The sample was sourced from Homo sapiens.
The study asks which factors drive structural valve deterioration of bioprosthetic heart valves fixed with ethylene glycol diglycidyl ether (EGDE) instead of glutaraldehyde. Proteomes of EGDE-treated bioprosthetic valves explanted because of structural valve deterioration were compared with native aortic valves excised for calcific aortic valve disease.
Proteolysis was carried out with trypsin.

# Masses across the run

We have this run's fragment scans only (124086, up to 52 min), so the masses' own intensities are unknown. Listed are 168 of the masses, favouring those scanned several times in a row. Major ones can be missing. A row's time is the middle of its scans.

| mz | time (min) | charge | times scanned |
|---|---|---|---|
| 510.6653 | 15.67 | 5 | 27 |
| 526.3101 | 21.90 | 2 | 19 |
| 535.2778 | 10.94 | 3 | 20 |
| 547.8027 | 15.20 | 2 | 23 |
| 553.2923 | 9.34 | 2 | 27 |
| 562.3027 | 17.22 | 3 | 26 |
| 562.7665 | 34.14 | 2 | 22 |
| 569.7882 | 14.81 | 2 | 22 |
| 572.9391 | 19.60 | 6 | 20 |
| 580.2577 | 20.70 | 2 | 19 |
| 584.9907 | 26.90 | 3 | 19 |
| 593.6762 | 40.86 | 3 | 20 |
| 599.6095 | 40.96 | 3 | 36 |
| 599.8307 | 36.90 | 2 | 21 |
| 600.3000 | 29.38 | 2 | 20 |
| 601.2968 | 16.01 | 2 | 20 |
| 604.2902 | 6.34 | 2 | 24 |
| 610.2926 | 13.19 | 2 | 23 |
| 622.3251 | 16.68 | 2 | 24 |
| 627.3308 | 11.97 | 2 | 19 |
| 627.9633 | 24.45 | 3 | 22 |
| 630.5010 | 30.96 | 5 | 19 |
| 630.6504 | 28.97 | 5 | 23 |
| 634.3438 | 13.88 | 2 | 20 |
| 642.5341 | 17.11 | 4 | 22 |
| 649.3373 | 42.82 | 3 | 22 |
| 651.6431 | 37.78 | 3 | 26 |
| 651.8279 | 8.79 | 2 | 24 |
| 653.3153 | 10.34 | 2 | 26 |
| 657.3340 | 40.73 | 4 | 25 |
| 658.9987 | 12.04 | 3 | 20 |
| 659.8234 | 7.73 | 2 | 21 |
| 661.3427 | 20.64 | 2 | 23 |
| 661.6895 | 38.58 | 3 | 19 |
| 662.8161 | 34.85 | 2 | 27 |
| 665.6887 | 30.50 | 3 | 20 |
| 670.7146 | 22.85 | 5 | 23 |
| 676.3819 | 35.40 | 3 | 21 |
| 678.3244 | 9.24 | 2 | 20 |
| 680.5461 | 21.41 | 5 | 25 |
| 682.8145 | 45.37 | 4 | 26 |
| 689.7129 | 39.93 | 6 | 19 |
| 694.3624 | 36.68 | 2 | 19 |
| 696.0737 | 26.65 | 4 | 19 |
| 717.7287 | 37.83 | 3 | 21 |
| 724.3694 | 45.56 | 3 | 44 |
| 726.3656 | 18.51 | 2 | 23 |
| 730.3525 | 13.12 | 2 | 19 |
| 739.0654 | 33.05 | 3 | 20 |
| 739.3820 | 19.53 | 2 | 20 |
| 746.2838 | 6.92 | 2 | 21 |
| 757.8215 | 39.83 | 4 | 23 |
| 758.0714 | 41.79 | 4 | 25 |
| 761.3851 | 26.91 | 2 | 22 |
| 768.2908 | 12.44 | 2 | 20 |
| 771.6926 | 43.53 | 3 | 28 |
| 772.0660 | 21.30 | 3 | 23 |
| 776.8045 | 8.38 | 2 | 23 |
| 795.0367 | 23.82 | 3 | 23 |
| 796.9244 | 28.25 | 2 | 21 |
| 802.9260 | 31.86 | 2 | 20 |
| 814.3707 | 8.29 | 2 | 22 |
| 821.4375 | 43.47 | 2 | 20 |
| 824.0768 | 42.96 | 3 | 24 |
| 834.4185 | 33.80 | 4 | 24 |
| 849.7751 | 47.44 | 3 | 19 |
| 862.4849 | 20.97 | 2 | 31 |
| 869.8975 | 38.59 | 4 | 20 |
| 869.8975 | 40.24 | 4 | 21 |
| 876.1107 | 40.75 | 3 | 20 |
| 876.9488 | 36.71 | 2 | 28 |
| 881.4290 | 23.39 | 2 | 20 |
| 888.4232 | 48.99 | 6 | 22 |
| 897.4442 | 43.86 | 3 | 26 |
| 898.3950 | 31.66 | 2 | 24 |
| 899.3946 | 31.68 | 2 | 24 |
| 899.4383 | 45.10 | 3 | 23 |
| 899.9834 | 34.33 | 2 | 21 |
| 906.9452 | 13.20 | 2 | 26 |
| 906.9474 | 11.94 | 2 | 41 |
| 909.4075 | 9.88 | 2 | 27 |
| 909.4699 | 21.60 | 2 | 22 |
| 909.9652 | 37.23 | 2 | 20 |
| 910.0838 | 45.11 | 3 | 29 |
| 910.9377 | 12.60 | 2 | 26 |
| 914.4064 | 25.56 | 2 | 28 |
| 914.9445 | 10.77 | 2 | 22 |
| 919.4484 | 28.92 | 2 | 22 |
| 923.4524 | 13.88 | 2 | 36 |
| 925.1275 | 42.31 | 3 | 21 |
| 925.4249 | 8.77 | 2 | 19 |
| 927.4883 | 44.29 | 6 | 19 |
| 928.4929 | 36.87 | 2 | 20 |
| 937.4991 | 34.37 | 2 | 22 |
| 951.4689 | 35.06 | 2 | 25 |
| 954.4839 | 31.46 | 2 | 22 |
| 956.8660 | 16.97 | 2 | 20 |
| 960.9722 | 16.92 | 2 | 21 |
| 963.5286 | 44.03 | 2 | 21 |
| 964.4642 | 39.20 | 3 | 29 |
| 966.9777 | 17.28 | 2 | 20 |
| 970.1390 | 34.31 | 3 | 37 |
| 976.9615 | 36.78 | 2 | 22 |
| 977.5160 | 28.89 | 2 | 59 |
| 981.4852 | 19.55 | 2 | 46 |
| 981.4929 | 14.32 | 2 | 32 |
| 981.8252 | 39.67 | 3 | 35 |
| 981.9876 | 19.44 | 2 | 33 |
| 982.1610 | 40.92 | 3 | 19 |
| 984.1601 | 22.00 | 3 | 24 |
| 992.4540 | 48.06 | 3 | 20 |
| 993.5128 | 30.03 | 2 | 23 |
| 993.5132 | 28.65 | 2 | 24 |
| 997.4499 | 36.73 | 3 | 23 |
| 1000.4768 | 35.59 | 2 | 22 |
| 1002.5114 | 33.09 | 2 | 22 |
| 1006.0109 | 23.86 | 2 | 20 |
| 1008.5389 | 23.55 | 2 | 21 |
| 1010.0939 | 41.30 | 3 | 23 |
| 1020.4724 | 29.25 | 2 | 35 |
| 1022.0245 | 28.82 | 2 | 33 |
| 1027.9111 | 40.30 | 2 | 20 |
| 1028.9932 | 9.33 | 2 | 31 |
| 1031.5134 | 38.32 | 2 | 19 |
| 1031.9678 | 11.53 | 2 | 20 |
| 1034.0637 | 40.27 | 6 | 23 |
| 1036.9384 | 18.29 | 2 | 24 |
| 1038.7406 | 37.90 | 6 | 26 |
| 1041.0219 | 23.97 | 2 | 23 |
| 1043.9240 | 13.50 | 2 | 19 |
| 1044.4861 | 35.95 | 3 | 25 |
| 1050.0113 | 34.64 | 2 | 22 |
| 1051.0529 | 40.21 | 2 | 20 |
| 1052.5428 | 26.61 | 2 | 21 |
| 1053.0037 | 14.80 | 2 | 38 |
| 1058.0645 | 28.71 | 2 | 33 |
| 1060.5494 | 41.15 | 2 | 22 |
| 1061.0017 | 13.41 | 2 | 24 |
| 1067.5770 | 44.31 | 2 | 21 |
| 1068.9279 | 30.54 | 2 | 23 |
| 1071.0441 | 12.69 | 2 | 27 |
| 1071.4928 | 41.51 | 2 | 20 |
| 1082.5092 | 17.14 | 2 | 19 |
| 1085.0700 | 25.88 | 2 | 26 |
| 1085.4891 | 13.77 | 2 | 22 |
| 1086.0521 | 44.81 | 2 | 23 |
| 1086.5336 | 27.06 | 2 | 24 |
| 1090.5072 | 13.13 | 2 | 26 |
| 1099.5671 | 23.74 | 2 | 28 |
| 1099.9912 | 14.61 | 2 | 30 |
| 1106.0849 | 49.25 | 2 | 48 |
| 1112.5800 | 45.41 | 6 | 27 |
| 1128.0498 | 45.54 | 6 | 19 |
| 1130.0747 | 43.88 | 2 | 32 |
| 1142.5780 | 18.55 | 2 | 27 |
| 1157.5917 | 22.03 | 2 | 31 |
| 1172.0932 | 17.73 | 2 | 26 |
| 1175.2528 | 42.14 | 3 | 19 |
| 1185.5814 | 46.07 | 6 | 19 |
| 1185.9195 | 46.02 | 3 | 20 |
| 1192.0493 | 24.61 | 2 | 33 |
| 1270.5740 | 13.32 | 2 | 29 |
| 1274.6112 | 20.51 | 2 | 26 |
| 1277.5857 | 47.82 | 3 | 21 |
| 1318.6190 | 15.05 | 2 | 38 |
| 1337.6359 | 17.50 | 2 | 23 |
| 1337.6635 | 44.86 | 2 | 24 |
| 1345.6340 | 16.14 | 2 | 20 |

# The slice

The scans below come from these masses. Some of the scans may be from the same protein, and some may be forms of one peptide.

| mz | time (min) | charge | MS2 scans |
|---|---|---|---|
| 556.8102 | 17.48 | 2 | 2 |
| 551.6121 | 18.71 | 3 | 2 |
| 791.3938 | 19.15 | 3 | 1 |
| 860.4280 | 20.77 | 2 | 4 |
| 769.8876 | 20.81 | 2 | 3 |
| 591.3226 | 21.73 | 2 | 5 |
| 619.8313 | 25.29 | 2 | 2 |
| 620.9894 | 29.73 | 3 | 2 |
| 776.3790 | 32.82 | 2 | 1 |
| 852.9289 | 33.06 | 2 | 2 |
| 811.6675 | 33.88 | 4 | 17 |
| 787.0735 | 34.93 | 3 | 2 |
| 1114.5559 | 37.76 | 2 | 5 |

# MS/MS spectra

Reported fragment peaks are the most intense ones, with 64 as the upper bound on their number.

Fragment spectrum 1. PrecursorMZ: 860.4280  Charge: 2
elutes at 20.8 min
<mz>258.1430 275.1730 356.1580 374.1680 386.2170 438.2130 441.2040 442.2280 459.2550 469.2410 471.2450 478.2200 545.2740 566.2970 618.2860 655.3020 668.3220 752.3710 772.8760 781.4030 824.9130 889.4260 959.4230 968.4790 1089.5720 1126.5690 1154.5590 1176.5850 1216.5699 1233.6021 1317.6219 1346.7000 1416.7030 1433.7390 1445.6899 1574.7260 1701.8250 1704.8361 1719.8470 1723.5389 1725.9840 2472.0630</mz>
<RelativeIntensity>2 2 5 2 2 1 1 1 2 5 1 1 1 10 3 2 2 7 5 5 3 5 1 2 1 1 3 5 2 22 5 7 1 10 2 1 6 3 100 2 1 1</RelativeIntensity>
Peptide matches:
1) ASQSIGSSLHWYQQK [confident, 99%]
From: Immunoglobulin kappa variable 6D-21 (IGKV6D-21, A0A0A0MT36) (or a close relative)
Fragment annotation: 258.1430: y2-NH3 | 275.1730: y2 | 356.1580: b4-H2O | 374.1680: b4 | 469.2410: b5-H2O | 545.2740: y8 2+ | 566.2970: y4 | 752.3710: y5 | 772.8760: y13-NH3 2+ | 781.4030: y13 2+ | 824.9130: y14 2+ | 889.4260: y6 | 968.4790: b10 | 1126.5690: a11 | 1154.5590: b11 | 1176.5850: y9 | 1216.5699: y10-NH3 | 1233.6021: y10 | 1317.6219: b12 | 1346.7000: y11 | 1416.7030: y12-NH3 | 1433.7390: y12 | 1445.6899: b13 | 1719.8470: precursor

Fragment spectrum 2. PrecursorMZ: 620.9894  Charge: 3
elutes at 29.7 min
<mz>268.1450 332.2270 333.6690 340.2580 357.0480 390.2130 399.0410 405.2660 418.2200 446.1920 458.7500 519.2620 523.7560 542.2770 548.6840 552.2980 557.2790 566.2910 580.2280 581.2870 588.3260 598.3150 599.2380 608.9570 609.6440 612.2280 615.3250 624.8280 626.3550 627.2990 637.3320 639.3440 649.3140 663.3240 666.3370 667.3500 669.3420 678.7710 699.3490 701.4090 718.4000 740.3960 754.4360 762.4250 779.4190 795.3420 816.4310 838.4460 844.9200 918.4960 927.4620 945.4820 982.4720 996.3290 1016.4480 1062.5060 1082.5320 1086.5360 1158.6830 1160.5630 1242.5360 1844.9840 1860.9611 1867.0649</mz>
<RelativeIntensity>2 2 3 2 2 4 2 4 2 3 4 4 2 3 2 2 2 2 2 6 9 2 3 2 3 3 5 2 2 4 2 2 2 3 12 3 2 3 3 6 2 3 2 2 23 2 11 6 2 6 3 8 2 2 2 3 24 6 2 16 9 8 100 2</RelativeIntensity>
Peptide matches:
1) RFNTFIHEDIWNIR [confident, 99%]
From: Ribonuclease 4 (RNASE4, P34096)
Fragment annotation: 333.6690: b5 2+ | 390.2130: b6 2+ | 418.2200: b3 | 458.7500: b7 2+ | 519.2620: b4 | 588.3260: y4 | 598.3150: y9 2+ | 649.3140: b5-NH3 | 663.3240: y10-NH3 2+ | 666.3370: b5 | 701.4090: y5 | 779.4190: b6 | 816.4310: y6 | 927.4620: y7-H2O | 945.4820: y7 | 1082.5320: y8 | 1160.5630: b9 | 1860.9611: precursor

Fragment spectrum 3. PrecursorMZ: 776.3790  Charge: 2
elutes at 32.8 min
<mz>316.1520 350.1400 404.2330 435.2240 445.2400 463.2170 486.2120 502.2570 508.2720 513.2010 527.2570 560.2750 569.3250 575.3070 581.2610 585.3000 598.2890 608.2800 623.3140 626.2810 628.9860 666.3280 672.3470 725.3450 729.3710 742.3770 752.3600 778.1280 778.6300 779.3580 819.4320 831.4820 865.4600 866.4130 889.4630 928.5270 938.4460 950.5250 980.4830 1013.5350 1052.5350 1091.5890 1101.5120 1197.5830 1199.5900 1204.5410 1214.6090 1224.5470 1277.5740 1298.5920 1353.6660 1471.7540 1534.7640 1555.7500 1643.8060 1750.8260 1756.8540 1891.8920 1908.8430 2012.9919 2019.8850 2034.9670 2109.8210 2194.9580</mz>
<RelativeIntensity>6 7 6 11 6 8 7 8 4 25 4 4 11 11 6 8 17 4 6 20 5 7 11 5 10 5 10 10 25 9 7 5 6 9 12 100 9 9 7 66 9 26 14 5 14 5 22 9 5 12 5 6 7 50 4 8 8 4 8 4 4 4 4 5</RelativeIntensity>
Peptide matches: unidentified

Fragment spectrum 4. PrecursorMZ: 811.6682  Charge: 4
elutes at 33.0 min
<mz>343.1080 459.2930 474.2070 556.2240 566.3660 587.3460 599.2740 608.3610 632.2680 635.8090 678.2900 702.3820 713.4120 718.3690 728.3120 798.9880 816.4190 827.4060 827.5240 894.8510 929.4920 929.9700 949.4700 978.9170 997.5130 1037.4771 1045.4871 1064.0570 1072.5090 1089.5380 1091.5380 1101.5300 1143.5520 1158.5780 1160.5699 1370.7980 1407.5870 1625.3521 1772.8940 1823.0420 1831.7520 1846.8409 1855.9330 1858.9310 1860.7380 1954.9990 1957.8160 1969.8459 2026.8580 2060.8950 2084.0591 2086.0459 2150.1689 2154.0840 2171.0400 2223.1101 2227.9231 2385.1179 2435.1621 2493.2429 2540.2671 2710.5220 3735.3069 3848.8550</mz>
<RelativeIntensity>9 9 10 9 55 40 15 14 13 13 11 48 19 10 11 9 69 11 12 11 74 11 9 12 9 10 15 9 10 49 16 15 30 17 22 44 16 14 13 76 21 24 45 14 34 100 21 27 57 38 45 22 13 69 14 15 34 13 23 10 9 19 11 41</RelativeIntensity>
Peptide matches:
1) FYYLIHPTKLTYDEAVQAC[+57.0215]LNDGAQIAK at M+1 [fairly confident, 90%]
From: Hyaluronan and proteoglycan link protein 1 (HAPLN1, P10915)
Fragment annotation: 459.2930: y4 | 474.2070: b3 | 587.3460: y6 | 635.8090: y12-H2O 2+ | 702.3820: y7 | 816.4190: y8 | 929.4920: y9 | 1072.5090: y10-NH3 | 1089.5380: y10 | 1143.5520: y11-NH3 | 1160.5699: y11 | 1855.9330: b15 | 1954.9990: b16 | 2154.0840: b18

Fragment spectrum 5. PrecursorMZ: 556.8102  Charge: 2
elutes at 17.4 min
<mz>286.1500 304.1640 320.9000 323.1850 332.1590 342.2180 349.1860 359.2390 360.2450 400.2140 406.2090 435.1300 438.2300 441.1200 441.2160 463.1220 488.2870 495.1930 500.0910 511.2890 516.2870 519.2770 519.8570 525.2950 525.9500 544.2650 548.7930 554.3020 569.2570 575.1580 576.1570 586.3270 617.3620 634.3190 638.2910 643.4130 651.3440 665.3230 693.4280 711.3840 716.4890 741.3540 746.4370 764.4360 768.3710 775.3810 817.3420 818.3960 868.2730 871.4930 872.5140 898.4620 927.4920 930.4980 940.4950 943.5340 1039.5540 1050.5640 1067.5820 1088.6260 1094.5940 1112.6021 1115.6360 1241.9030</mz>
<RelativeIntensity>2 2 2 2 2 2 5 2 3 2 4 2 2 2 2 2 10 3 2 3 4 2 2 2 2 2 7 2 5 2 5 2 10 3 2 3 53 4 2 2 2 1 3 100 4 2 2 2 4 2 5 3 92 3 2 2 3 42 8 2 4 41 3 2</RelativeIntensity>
Peptide matches:
1) GKYLYEIAR [confident, 99%]
From: Albumin (ALB, P02769, Bos taurus), a common contaminant
Fragment annotation: 304.1640: b5-H2O 2+ | 332.1590: b3-NH3 | 349.1860: b3 | 359.2390: y3 | 488.2870: y4 | 519.2770: int(LYEI) | 569.2570: int(YLYE) | 634.3190: y5-NH3 | 651.3440: y5 | 764.4360: y6 | 927.4920: y7 | 1112.6021: precursor

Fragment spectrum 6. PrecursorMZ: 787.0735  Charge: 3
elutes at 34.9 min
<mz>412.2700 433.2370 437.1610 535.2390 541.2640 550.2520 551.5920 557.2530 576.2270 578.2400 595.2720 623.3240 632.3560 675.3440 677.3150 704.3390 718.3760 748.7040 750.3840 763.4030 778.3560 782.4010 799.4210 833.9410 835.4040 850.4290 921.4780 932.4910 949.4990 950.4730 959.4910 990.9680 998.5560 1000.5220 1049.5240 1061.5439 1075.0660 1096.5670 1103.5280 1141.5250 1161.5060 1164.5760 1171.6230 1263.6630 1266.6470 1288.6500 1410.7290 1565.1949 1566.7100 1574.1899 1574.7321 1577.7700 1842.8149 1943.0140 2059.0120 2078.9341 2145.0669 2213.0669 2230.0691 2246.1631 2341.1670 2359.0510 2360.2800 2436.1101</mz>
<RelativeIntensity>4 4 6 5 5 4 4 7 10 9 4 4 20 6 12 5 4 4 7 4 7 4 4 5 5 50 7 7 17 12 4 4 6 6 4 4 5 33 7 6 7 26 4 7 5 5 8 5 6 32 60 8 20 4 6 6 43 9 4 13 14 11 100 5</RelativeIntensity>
Peptide matches:
1) LTSDYLKEVDVFVSMGYHKK [confident, 99%]
From: Hyaluronan and proteoglycan link protein 1 (HAPLN1, P10915)
Fragment annotation: 412.2700: y3 | 623.3240: b11-H2O 2+ | 632.3560: y5 | 675.3440: b6-H2O | 763.4030: y6 | 833.9410: y14 2+ | 850.4290: y7 | 932.4910: b8-H2O | 949.4990: y8 | 950.4730: b8 | 1096.5670: y9 | 1164.5760: b10 | 1263.6630: b11 | 1410.7290: b12 | 1943.0140: y16 | 2145.0669: y18 | 2213.0669: b19 | 2246.1631: y19

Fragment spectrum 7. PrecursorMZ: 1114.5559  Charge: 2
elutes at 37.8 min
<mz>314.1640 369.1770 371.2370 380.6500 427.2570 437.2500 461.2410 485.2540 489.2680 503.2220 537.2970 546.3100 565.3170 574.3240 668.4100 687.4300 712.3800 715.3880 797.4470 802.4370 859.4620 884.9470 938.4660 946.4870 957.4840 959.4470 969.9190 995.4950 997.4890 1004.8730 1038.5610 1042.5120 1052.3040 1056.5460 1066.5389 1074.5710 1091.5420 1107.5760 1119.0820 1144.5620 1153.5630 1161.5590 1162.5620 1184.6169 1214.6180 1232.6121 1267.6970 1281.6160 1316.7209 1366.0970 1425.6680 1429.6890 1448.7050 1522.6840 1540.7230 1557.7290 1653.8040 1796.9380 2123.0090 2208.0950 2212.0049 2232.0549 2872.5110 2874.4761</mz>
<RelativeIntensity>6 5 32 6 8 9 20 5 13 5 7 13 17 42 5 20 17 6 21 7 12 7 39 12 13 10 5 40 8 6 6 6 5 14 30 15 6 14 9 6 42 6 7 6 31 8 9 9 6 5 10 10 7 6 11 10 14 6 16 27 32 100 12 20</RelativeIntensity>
Peptide matches: unassigned
A peptide near this m/z would explain some peaks: DVVFLIDGSQSAGPEFQYVR, charge 2, m/z 1114.06; its peaks: 437.2500: y3 | 461.2410: b4 | 574.3240: b5 | 712.3800: y5 | 802.4370: b7 | 859.4620: b8 | 946.4870: b9 | 995.4950: y8 | 1066.5389: y9 | 1153.5630: y10 | 1232.6121: b12 | 1281.6160: y11 | 1425.6680: y13

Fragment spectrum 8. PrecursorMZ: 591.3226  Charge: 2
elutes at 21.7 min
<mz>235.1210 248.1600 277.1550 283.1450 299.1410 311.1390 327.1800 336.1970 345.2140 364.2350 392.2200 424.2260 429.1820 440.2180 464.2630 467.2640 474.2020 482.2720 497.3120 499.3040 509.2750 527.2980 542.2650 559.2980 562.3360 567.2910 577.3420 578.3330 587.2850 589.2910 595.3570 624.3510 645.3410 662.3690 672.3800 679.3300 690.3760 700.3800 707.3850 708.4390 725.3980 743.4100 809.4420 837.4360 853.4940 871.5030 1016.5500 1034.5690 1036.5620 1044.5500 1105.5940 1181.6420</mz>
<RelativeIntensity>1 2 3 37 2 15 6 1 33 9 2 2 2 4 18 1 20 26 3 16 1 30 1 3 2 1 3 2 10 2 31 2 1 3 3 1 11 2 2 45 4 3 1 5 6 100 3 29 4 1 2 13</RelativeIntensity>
Peptide matches:
1) FYYLIHPTK [confident, 99%]
From: Hyaluronan and proteoglycan link protein 1 (HAPLN1, P10915)
Fragment annotation: 235.1210: int(HP) | 248.1600: y2 | 277.1550: int(YL) | 283.1450: a2 | 311.1390: b2 | 345.2140: y3 | 364.2350: int(LIH) | 440.2180: int(YYL) | 464.2630: y4-H2O | 474.2020: b3 | 482.2720: y4 | 509.2750: y8-NH3 2+ | 527.2980: int(YLIH) | 577.3420: y5-H2O | 578.3330: y5-NH3 | 587.2850: b4 | 595.3570: y5 | 708.4390: y6 | 837.4360: b6 | 853.4940: y7-H2O | 871.5030: y7 | 1016.5500: y8-H2O | 1034.5690: y8 | 1181.6420: precursor

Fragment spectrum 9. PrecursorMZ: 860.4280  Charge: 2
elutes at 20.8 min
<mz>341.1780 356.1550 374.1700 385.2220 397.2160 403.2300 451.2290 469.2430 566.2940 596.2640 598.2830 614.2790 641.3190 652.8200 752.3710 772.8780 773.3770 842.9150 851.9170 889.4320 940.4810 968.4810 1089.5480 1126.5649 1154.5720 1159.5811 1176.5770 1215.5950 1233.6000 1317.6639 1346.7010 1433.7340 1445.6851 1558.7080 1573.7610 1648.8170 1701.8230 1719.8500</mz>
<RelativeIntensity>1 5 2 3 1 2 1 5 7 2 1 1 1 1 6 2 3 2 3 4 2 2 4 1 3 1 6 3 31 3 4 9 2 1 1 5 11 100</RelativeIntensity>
Same precursor as scan 1 and at about the same time. The peaks in common include scan 1's b13, y4, y5, y6, y9, y10, y11 and y12.
Peptide matches:
1) ASQSIGSSLHWYQQK [confident, 99%]
From: Immunoglobulin kappa variable 6D-21 (IGKV6D-21, A0A0A0MT36) (or a close relative)
Fragment annotation: 356.1550: b4-H2O | 374.1700: b4 | 385.2220: y3-H2O | 403.2300: y3 | 469.2430: b5-H2O | 566.2940: y4 | 614.2790: b7-NH3 | 752.3710: y5 | 772.8780: y13-NH3 2+ | 851.9170: precursor-NH3 2+ | 889.4320: y6 | 940.4810: a10 | 968.4810: b10 | 1089.5480: y8 | 1126.5649: a11 | 1154.5720: b11 | 1176.5770: y9 | 1215.5950: y10-H2O | 1233.6000: y10 | 1346.7010: y11 | 1433.7340: y12 | 1445.6851: b13 | 1573.7610: b14 | 1648.8170: y14 | 1719.8500: precursor

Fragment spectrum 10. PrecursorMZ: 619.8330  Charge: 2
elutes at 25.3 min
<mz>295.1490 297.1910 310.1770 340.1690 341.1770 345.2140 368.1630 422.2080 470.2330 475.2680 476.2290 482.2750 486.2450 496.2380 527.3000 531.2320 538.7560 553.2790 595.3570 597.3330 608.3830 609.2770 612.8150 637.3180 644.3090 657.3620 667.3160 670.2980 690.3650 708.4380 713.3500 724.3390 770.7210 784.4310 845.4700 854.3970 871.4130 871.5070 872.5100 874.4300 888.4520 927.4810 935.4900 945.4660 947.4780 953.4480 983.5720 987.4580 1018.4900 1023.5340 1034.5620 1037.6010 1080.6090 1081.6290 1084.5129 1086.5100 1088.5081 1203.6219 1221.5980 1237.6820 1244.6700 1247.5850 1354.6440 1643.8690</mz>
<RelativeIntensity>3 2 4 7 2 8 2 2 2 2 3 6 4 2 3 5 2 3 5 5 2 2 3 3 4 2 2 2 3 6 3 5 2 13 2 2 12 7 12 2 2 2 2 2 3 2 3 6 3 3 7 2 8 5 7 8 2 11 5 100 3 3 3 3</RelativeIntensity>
Compared with scan 8, the neutral mass is about 57.02 Da heavier. Recurring here: that scan's y3, y4, y5, y6, y7 and y8. Shifted by that mass: scan 8's b2 to 368.1630, b3 to 531.2320, b4 to 644.3090.
Peptide matches:
1) [+57.0215]-FYYLIHPTK [fairly confident, 85%]
From: Hyaluronan and proteoglycan link protein 1 (HAPLN1, P10915)
Fragment annotation: 340.1690: a2 | 345.2140: y3 | 368.1630: b2 | 482.2750: y4 | 531.2320: b3 | 595.3570: y5 | 644.3090: b4 | 708.4380: y6 | 871.5070: y7 | 1034.5620: y8

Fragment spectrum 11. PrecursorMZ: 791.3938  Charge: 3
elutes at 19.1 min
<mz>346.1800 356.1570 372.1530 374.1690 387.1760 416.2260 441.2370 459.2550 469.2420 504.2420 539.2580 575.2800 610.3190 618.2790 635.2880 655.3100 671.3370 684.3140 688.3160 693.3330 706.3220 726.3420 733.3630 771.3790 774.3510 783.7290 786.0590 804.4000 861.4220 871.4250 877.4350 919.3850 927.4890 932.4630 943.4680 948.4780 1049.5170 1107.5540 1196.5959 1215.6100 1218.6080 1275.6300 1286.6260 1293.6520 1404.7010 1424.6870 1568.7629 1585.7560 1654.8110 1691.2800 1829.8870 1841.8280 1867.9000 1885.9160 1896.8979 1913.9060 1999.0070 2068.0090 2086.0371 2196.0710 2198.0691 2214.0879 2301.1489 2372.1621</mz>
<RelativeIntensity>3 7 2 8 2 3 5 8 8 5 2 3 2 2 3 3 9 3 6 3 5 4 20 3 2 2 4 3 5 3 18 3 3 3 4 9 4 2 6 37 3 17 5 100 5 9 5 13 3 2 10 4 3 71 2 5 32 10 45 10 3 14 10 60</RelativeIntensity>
Compared with scan 1, this peptide measures about 652.32 Da heavier. Recurring here: scan 1's b4. Shifted by that mass, divided by the ion's charge: that scan's y2 to 927.4890 (y8 here), y4 to 1218.6080 (y10 here), y5 to 1404.7010 (y11 here), y8 2+ to 871.4250 (y14 2+ here), y10 to 1885.9160 (y16 here).
Peptide matches:
1) ASQSIGSSLHWYQQKPDQSPK [confident, 99%]
From: Immunoglobulin kappa variable 6D-21 (IGKV6D-21, A0A0A0MT36) (or a close relative)
Fragment annotation: 356.1570: b4-H2O | 374.1690: b4 | 441.2370: y4-H2O | 459.2550: y4 | 469.2420: b5-H2O | 671.3370: y6 | 771.3790: y12 2+ | 871.4250: y14 2+ | 927.4890: y8 | 943.4680: y16 2+ | 1107.5540: y19 2+ | 1218.6080: y10 | 1404.7010: y11 | 1654.8110: y13 | 1867.9000: y16-H2O | 1885.9160: y16 | 1896.8979: b17-NH3 | 1913.9060: b17 | 1999.0070: y17 | 2068.0090: y18-H2O | 2086.0371: y18 | 2196.0710: y19-H2O | 2214.0879: y19 | 2301.1489: y20 | 2372.1621: precursor
Further peaks fit a co-eluting peptide: SAMPFTASPASSTTAR, charge 2, m/z 791.88; its peaks: 635.2880: b6 | 706.3220: b7 | 877.4350: y9 | 948.4780: y10 | 1049.5170: y11 | 1196.5959: y12 | 1293.6520: y13 | 1424.6870: y14

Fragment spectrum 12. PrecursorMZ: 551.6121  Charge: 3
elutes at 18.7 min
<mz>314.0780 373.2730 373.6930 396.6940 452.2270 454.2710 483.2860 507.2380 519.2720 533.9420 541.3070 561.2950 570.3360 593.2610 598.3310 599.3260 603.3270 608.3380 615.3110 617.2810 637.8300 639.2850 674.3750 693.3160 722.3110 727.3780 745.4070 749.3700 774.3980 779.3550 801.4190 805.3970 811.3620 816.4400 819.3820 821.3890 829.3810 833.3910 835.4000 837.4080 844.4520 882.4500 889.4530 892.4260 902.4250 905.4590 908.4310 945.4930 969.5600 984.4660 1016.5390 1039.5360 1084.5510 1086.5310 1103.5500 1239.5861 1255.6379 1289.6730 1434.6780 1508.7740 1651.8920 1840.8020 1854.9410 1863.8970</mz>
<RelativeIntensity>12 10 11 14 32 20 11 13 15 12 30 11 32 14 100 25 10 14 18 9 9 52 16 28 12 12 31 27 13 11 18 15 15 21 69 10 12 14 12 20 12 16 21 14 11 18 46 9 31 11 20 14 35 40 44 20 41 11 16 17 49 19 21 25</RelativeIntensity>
Peptide matches:
1) [+57.0215]-FYRDPTAFGSGIHK [doubtful, 30%]
From: Hyaluronan and proteoglycan link protein 1 (HAPLN1, P10915), if the peptide is right
Fragment annotation: 454.2710: y4 | 507.2380: b3-NH3 | 541.3070: y5 | 598.3310: y6 | 639.2850: b4 | 727.3780: y7-H2O | 745.4070: y7 | 816.4400: y8 | 819.3820: b6-H2O | 908.4310: b7

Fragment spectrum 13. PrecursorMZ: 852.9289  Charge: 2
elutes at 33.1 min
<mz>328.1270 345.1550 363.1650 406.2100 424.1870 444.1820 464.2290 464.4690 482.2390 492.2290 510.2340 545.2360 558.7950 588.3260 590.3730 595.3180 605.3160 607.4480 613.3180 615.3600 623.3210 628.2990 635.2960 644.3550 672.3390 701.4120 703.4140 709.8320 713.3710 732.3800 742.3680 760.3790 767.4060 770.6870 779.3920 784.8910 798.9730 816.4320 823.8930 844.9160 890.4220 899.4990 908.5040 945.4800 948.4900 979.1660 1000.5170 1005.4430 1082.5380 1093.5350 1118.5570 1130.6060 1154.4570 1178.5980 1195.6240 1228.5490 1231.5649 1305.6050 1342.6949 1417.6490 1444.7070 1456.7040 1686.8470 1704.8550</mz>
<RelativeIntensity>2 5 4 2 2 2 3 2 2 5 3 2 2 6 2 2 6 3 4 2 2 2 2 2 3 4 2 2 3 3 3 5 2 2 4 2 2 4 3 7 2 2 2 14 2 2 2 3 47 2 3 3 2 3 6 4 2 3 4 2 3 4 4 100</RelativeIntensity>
Against scan 2, this peptide measures about 156.10 Da lighter. Recurring here: scan 2's y4, y5, y6, y7 and y8. Moved by the same mass: scan 2's b4 to 363.1650 (b3 here), b5 to 510.2340 (b4 here), b6 to 623.3210 (b5 here).
Peptide matches:
1) FNTFIHEDIWNIR [confident, 99%]
From: Ribonuclease 4 (RNASE4, P34096)
Fragment annotation: 345.1550: b3-H2O | 363.1650: b3 | 482.2390: a4 | 492.2290: b4-H2O | 510.2340: b4 | 588.3260: y4 | 605.3160: b5-H2O | 623.3210: b5 | 701.4120: y5 | 713.3710: y11-H2O 2+ | 732.3800: a6 | 742.3680: b6-H2O | 760.3790: b6 | 779.3920: y12 2+ | 816.4320: y6 | 945.4800: y7 | 1082.5380: y8 | 1178.5980: y9-NH3 | 1195.6240: y9 | 1342.6949: y10 | 1417.6490: b11 | 1704.8550: precursor

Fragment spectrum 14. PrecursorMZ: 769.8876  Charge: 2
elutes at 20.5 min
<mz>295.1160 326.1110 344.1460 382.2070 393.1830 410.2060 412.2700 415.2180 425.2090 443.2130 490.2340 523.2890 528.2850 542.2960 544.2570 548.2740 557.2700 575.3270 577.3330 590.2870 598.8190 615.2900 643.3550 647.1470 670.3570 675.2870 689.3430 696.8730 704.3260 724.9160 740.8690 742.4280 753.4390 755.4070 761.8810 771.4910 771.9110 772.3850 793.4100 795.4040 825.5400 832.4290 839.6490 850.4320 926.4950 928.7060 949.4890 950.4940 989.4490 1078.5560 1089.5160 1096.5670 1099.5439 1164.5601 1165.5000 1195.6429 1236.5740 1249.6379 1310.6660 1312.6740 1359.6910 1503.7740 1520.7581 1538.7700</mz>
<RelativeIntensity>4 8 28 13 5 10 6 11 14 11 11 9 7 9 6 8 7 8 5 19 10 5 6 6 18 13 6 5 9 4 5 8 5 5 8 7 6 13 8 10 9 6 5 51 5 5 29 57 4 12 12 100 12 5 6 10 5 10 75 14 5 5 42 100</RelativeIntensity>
Compared with scan 6, the neutral mass is about 820.44 Da lighter. Shared peaks include scan 6's y3, y7, y8 and y9. Shifted by that mass: scan 6's b10 to 344.1460 (b3 here), b12 to 590.2870 (b5 here).
Peptide matches:
1) EVDVFVSMGYHKK [confident, 99%]
From: Hyaluronan and proteoglycan link protein 1 (HAPLN1, P10915)
Fragment annotation: 344.1460: b3 | 382.2070: y6 2+ | 412.2700: y3 | 415.2180: a4 | 425.2090: b4-H2O | 443.2130: b4 | 575.3270: y4 | 590.2870: b5 | 689.3430: b6 | 832.4290: y7-H2O | 850.4320: y7 | 949.4890: y8 | 1078.5560: y9-H2O | 1096.5670: y9 | 1195.6429: y10 | 1310.6660: y11 | 1538.7700: precursor

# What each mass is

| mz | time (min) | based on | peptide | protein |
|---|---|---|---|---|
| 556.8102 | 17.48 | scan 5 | GKYLYEIAR | ALB of Bos taurus, a contaminant |
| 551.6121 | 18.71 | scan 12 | [+57.0215]-FYRDPTAFGSGIHK (only a guess) | HAPLN1, if the peptide is right |
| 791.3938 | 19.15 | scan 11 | ASQSIGSSLHWYQQKPDQSPK | IGKV6D-21 (or a close relative) |
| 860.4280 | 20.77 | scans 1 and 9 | ASQSIGSSLHWYQQK | IGKV6D-21 (or a close relative) |
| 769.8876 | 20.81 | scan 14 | EVDVFVSMGYHKK | HAPLN1 |
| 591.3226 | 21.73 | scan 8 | FYYLIHPTK | HAPLN1 |
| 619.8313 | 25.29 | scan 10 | [+57.0215]-FYYLIHPTK | HAPLN1 |
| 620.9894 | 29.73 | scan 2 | RFNTFIHEDIWNIR | RNASE4 |
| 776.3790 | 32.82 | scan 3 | no label | - |
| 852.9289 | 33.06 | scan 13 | FNTFIHEDIWNIR | RNASE4 |
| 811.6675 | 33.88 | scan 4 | FYYLIHPTKLTYDEAVQAC[+57.0215]LNDGAQIAK at M+1 | HAPLN1 |
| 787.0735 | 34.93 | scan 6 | LTSDYLKEVDVFVSMGYHKK | HAPLN1 |
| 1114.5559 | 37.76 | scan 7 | no label | - |

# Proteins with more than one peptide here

- Scans 1, 9 and 11: 2 peptides of Immunoglobulin kappa variable 6D-21 (IGKV6D-21, A0A0A0MT36). These scans cover residues 44-64 of its 114 residues. Each could also come from a close relative.
- Scans 2 and 13: 2 peptides of Ribonuclease 4 (RNASE4, P34096). These scans cover residues 69-82 of its 147 residues.
- Scans 4, 6, 8, 10 and 14: 4 peptides of Hyaluronan and proteoglycan link protein 1 (HAPLN1, P10915). These scans cover residues 84-103 and 261-288 of its 354 residues. Scan 12 may belong here too.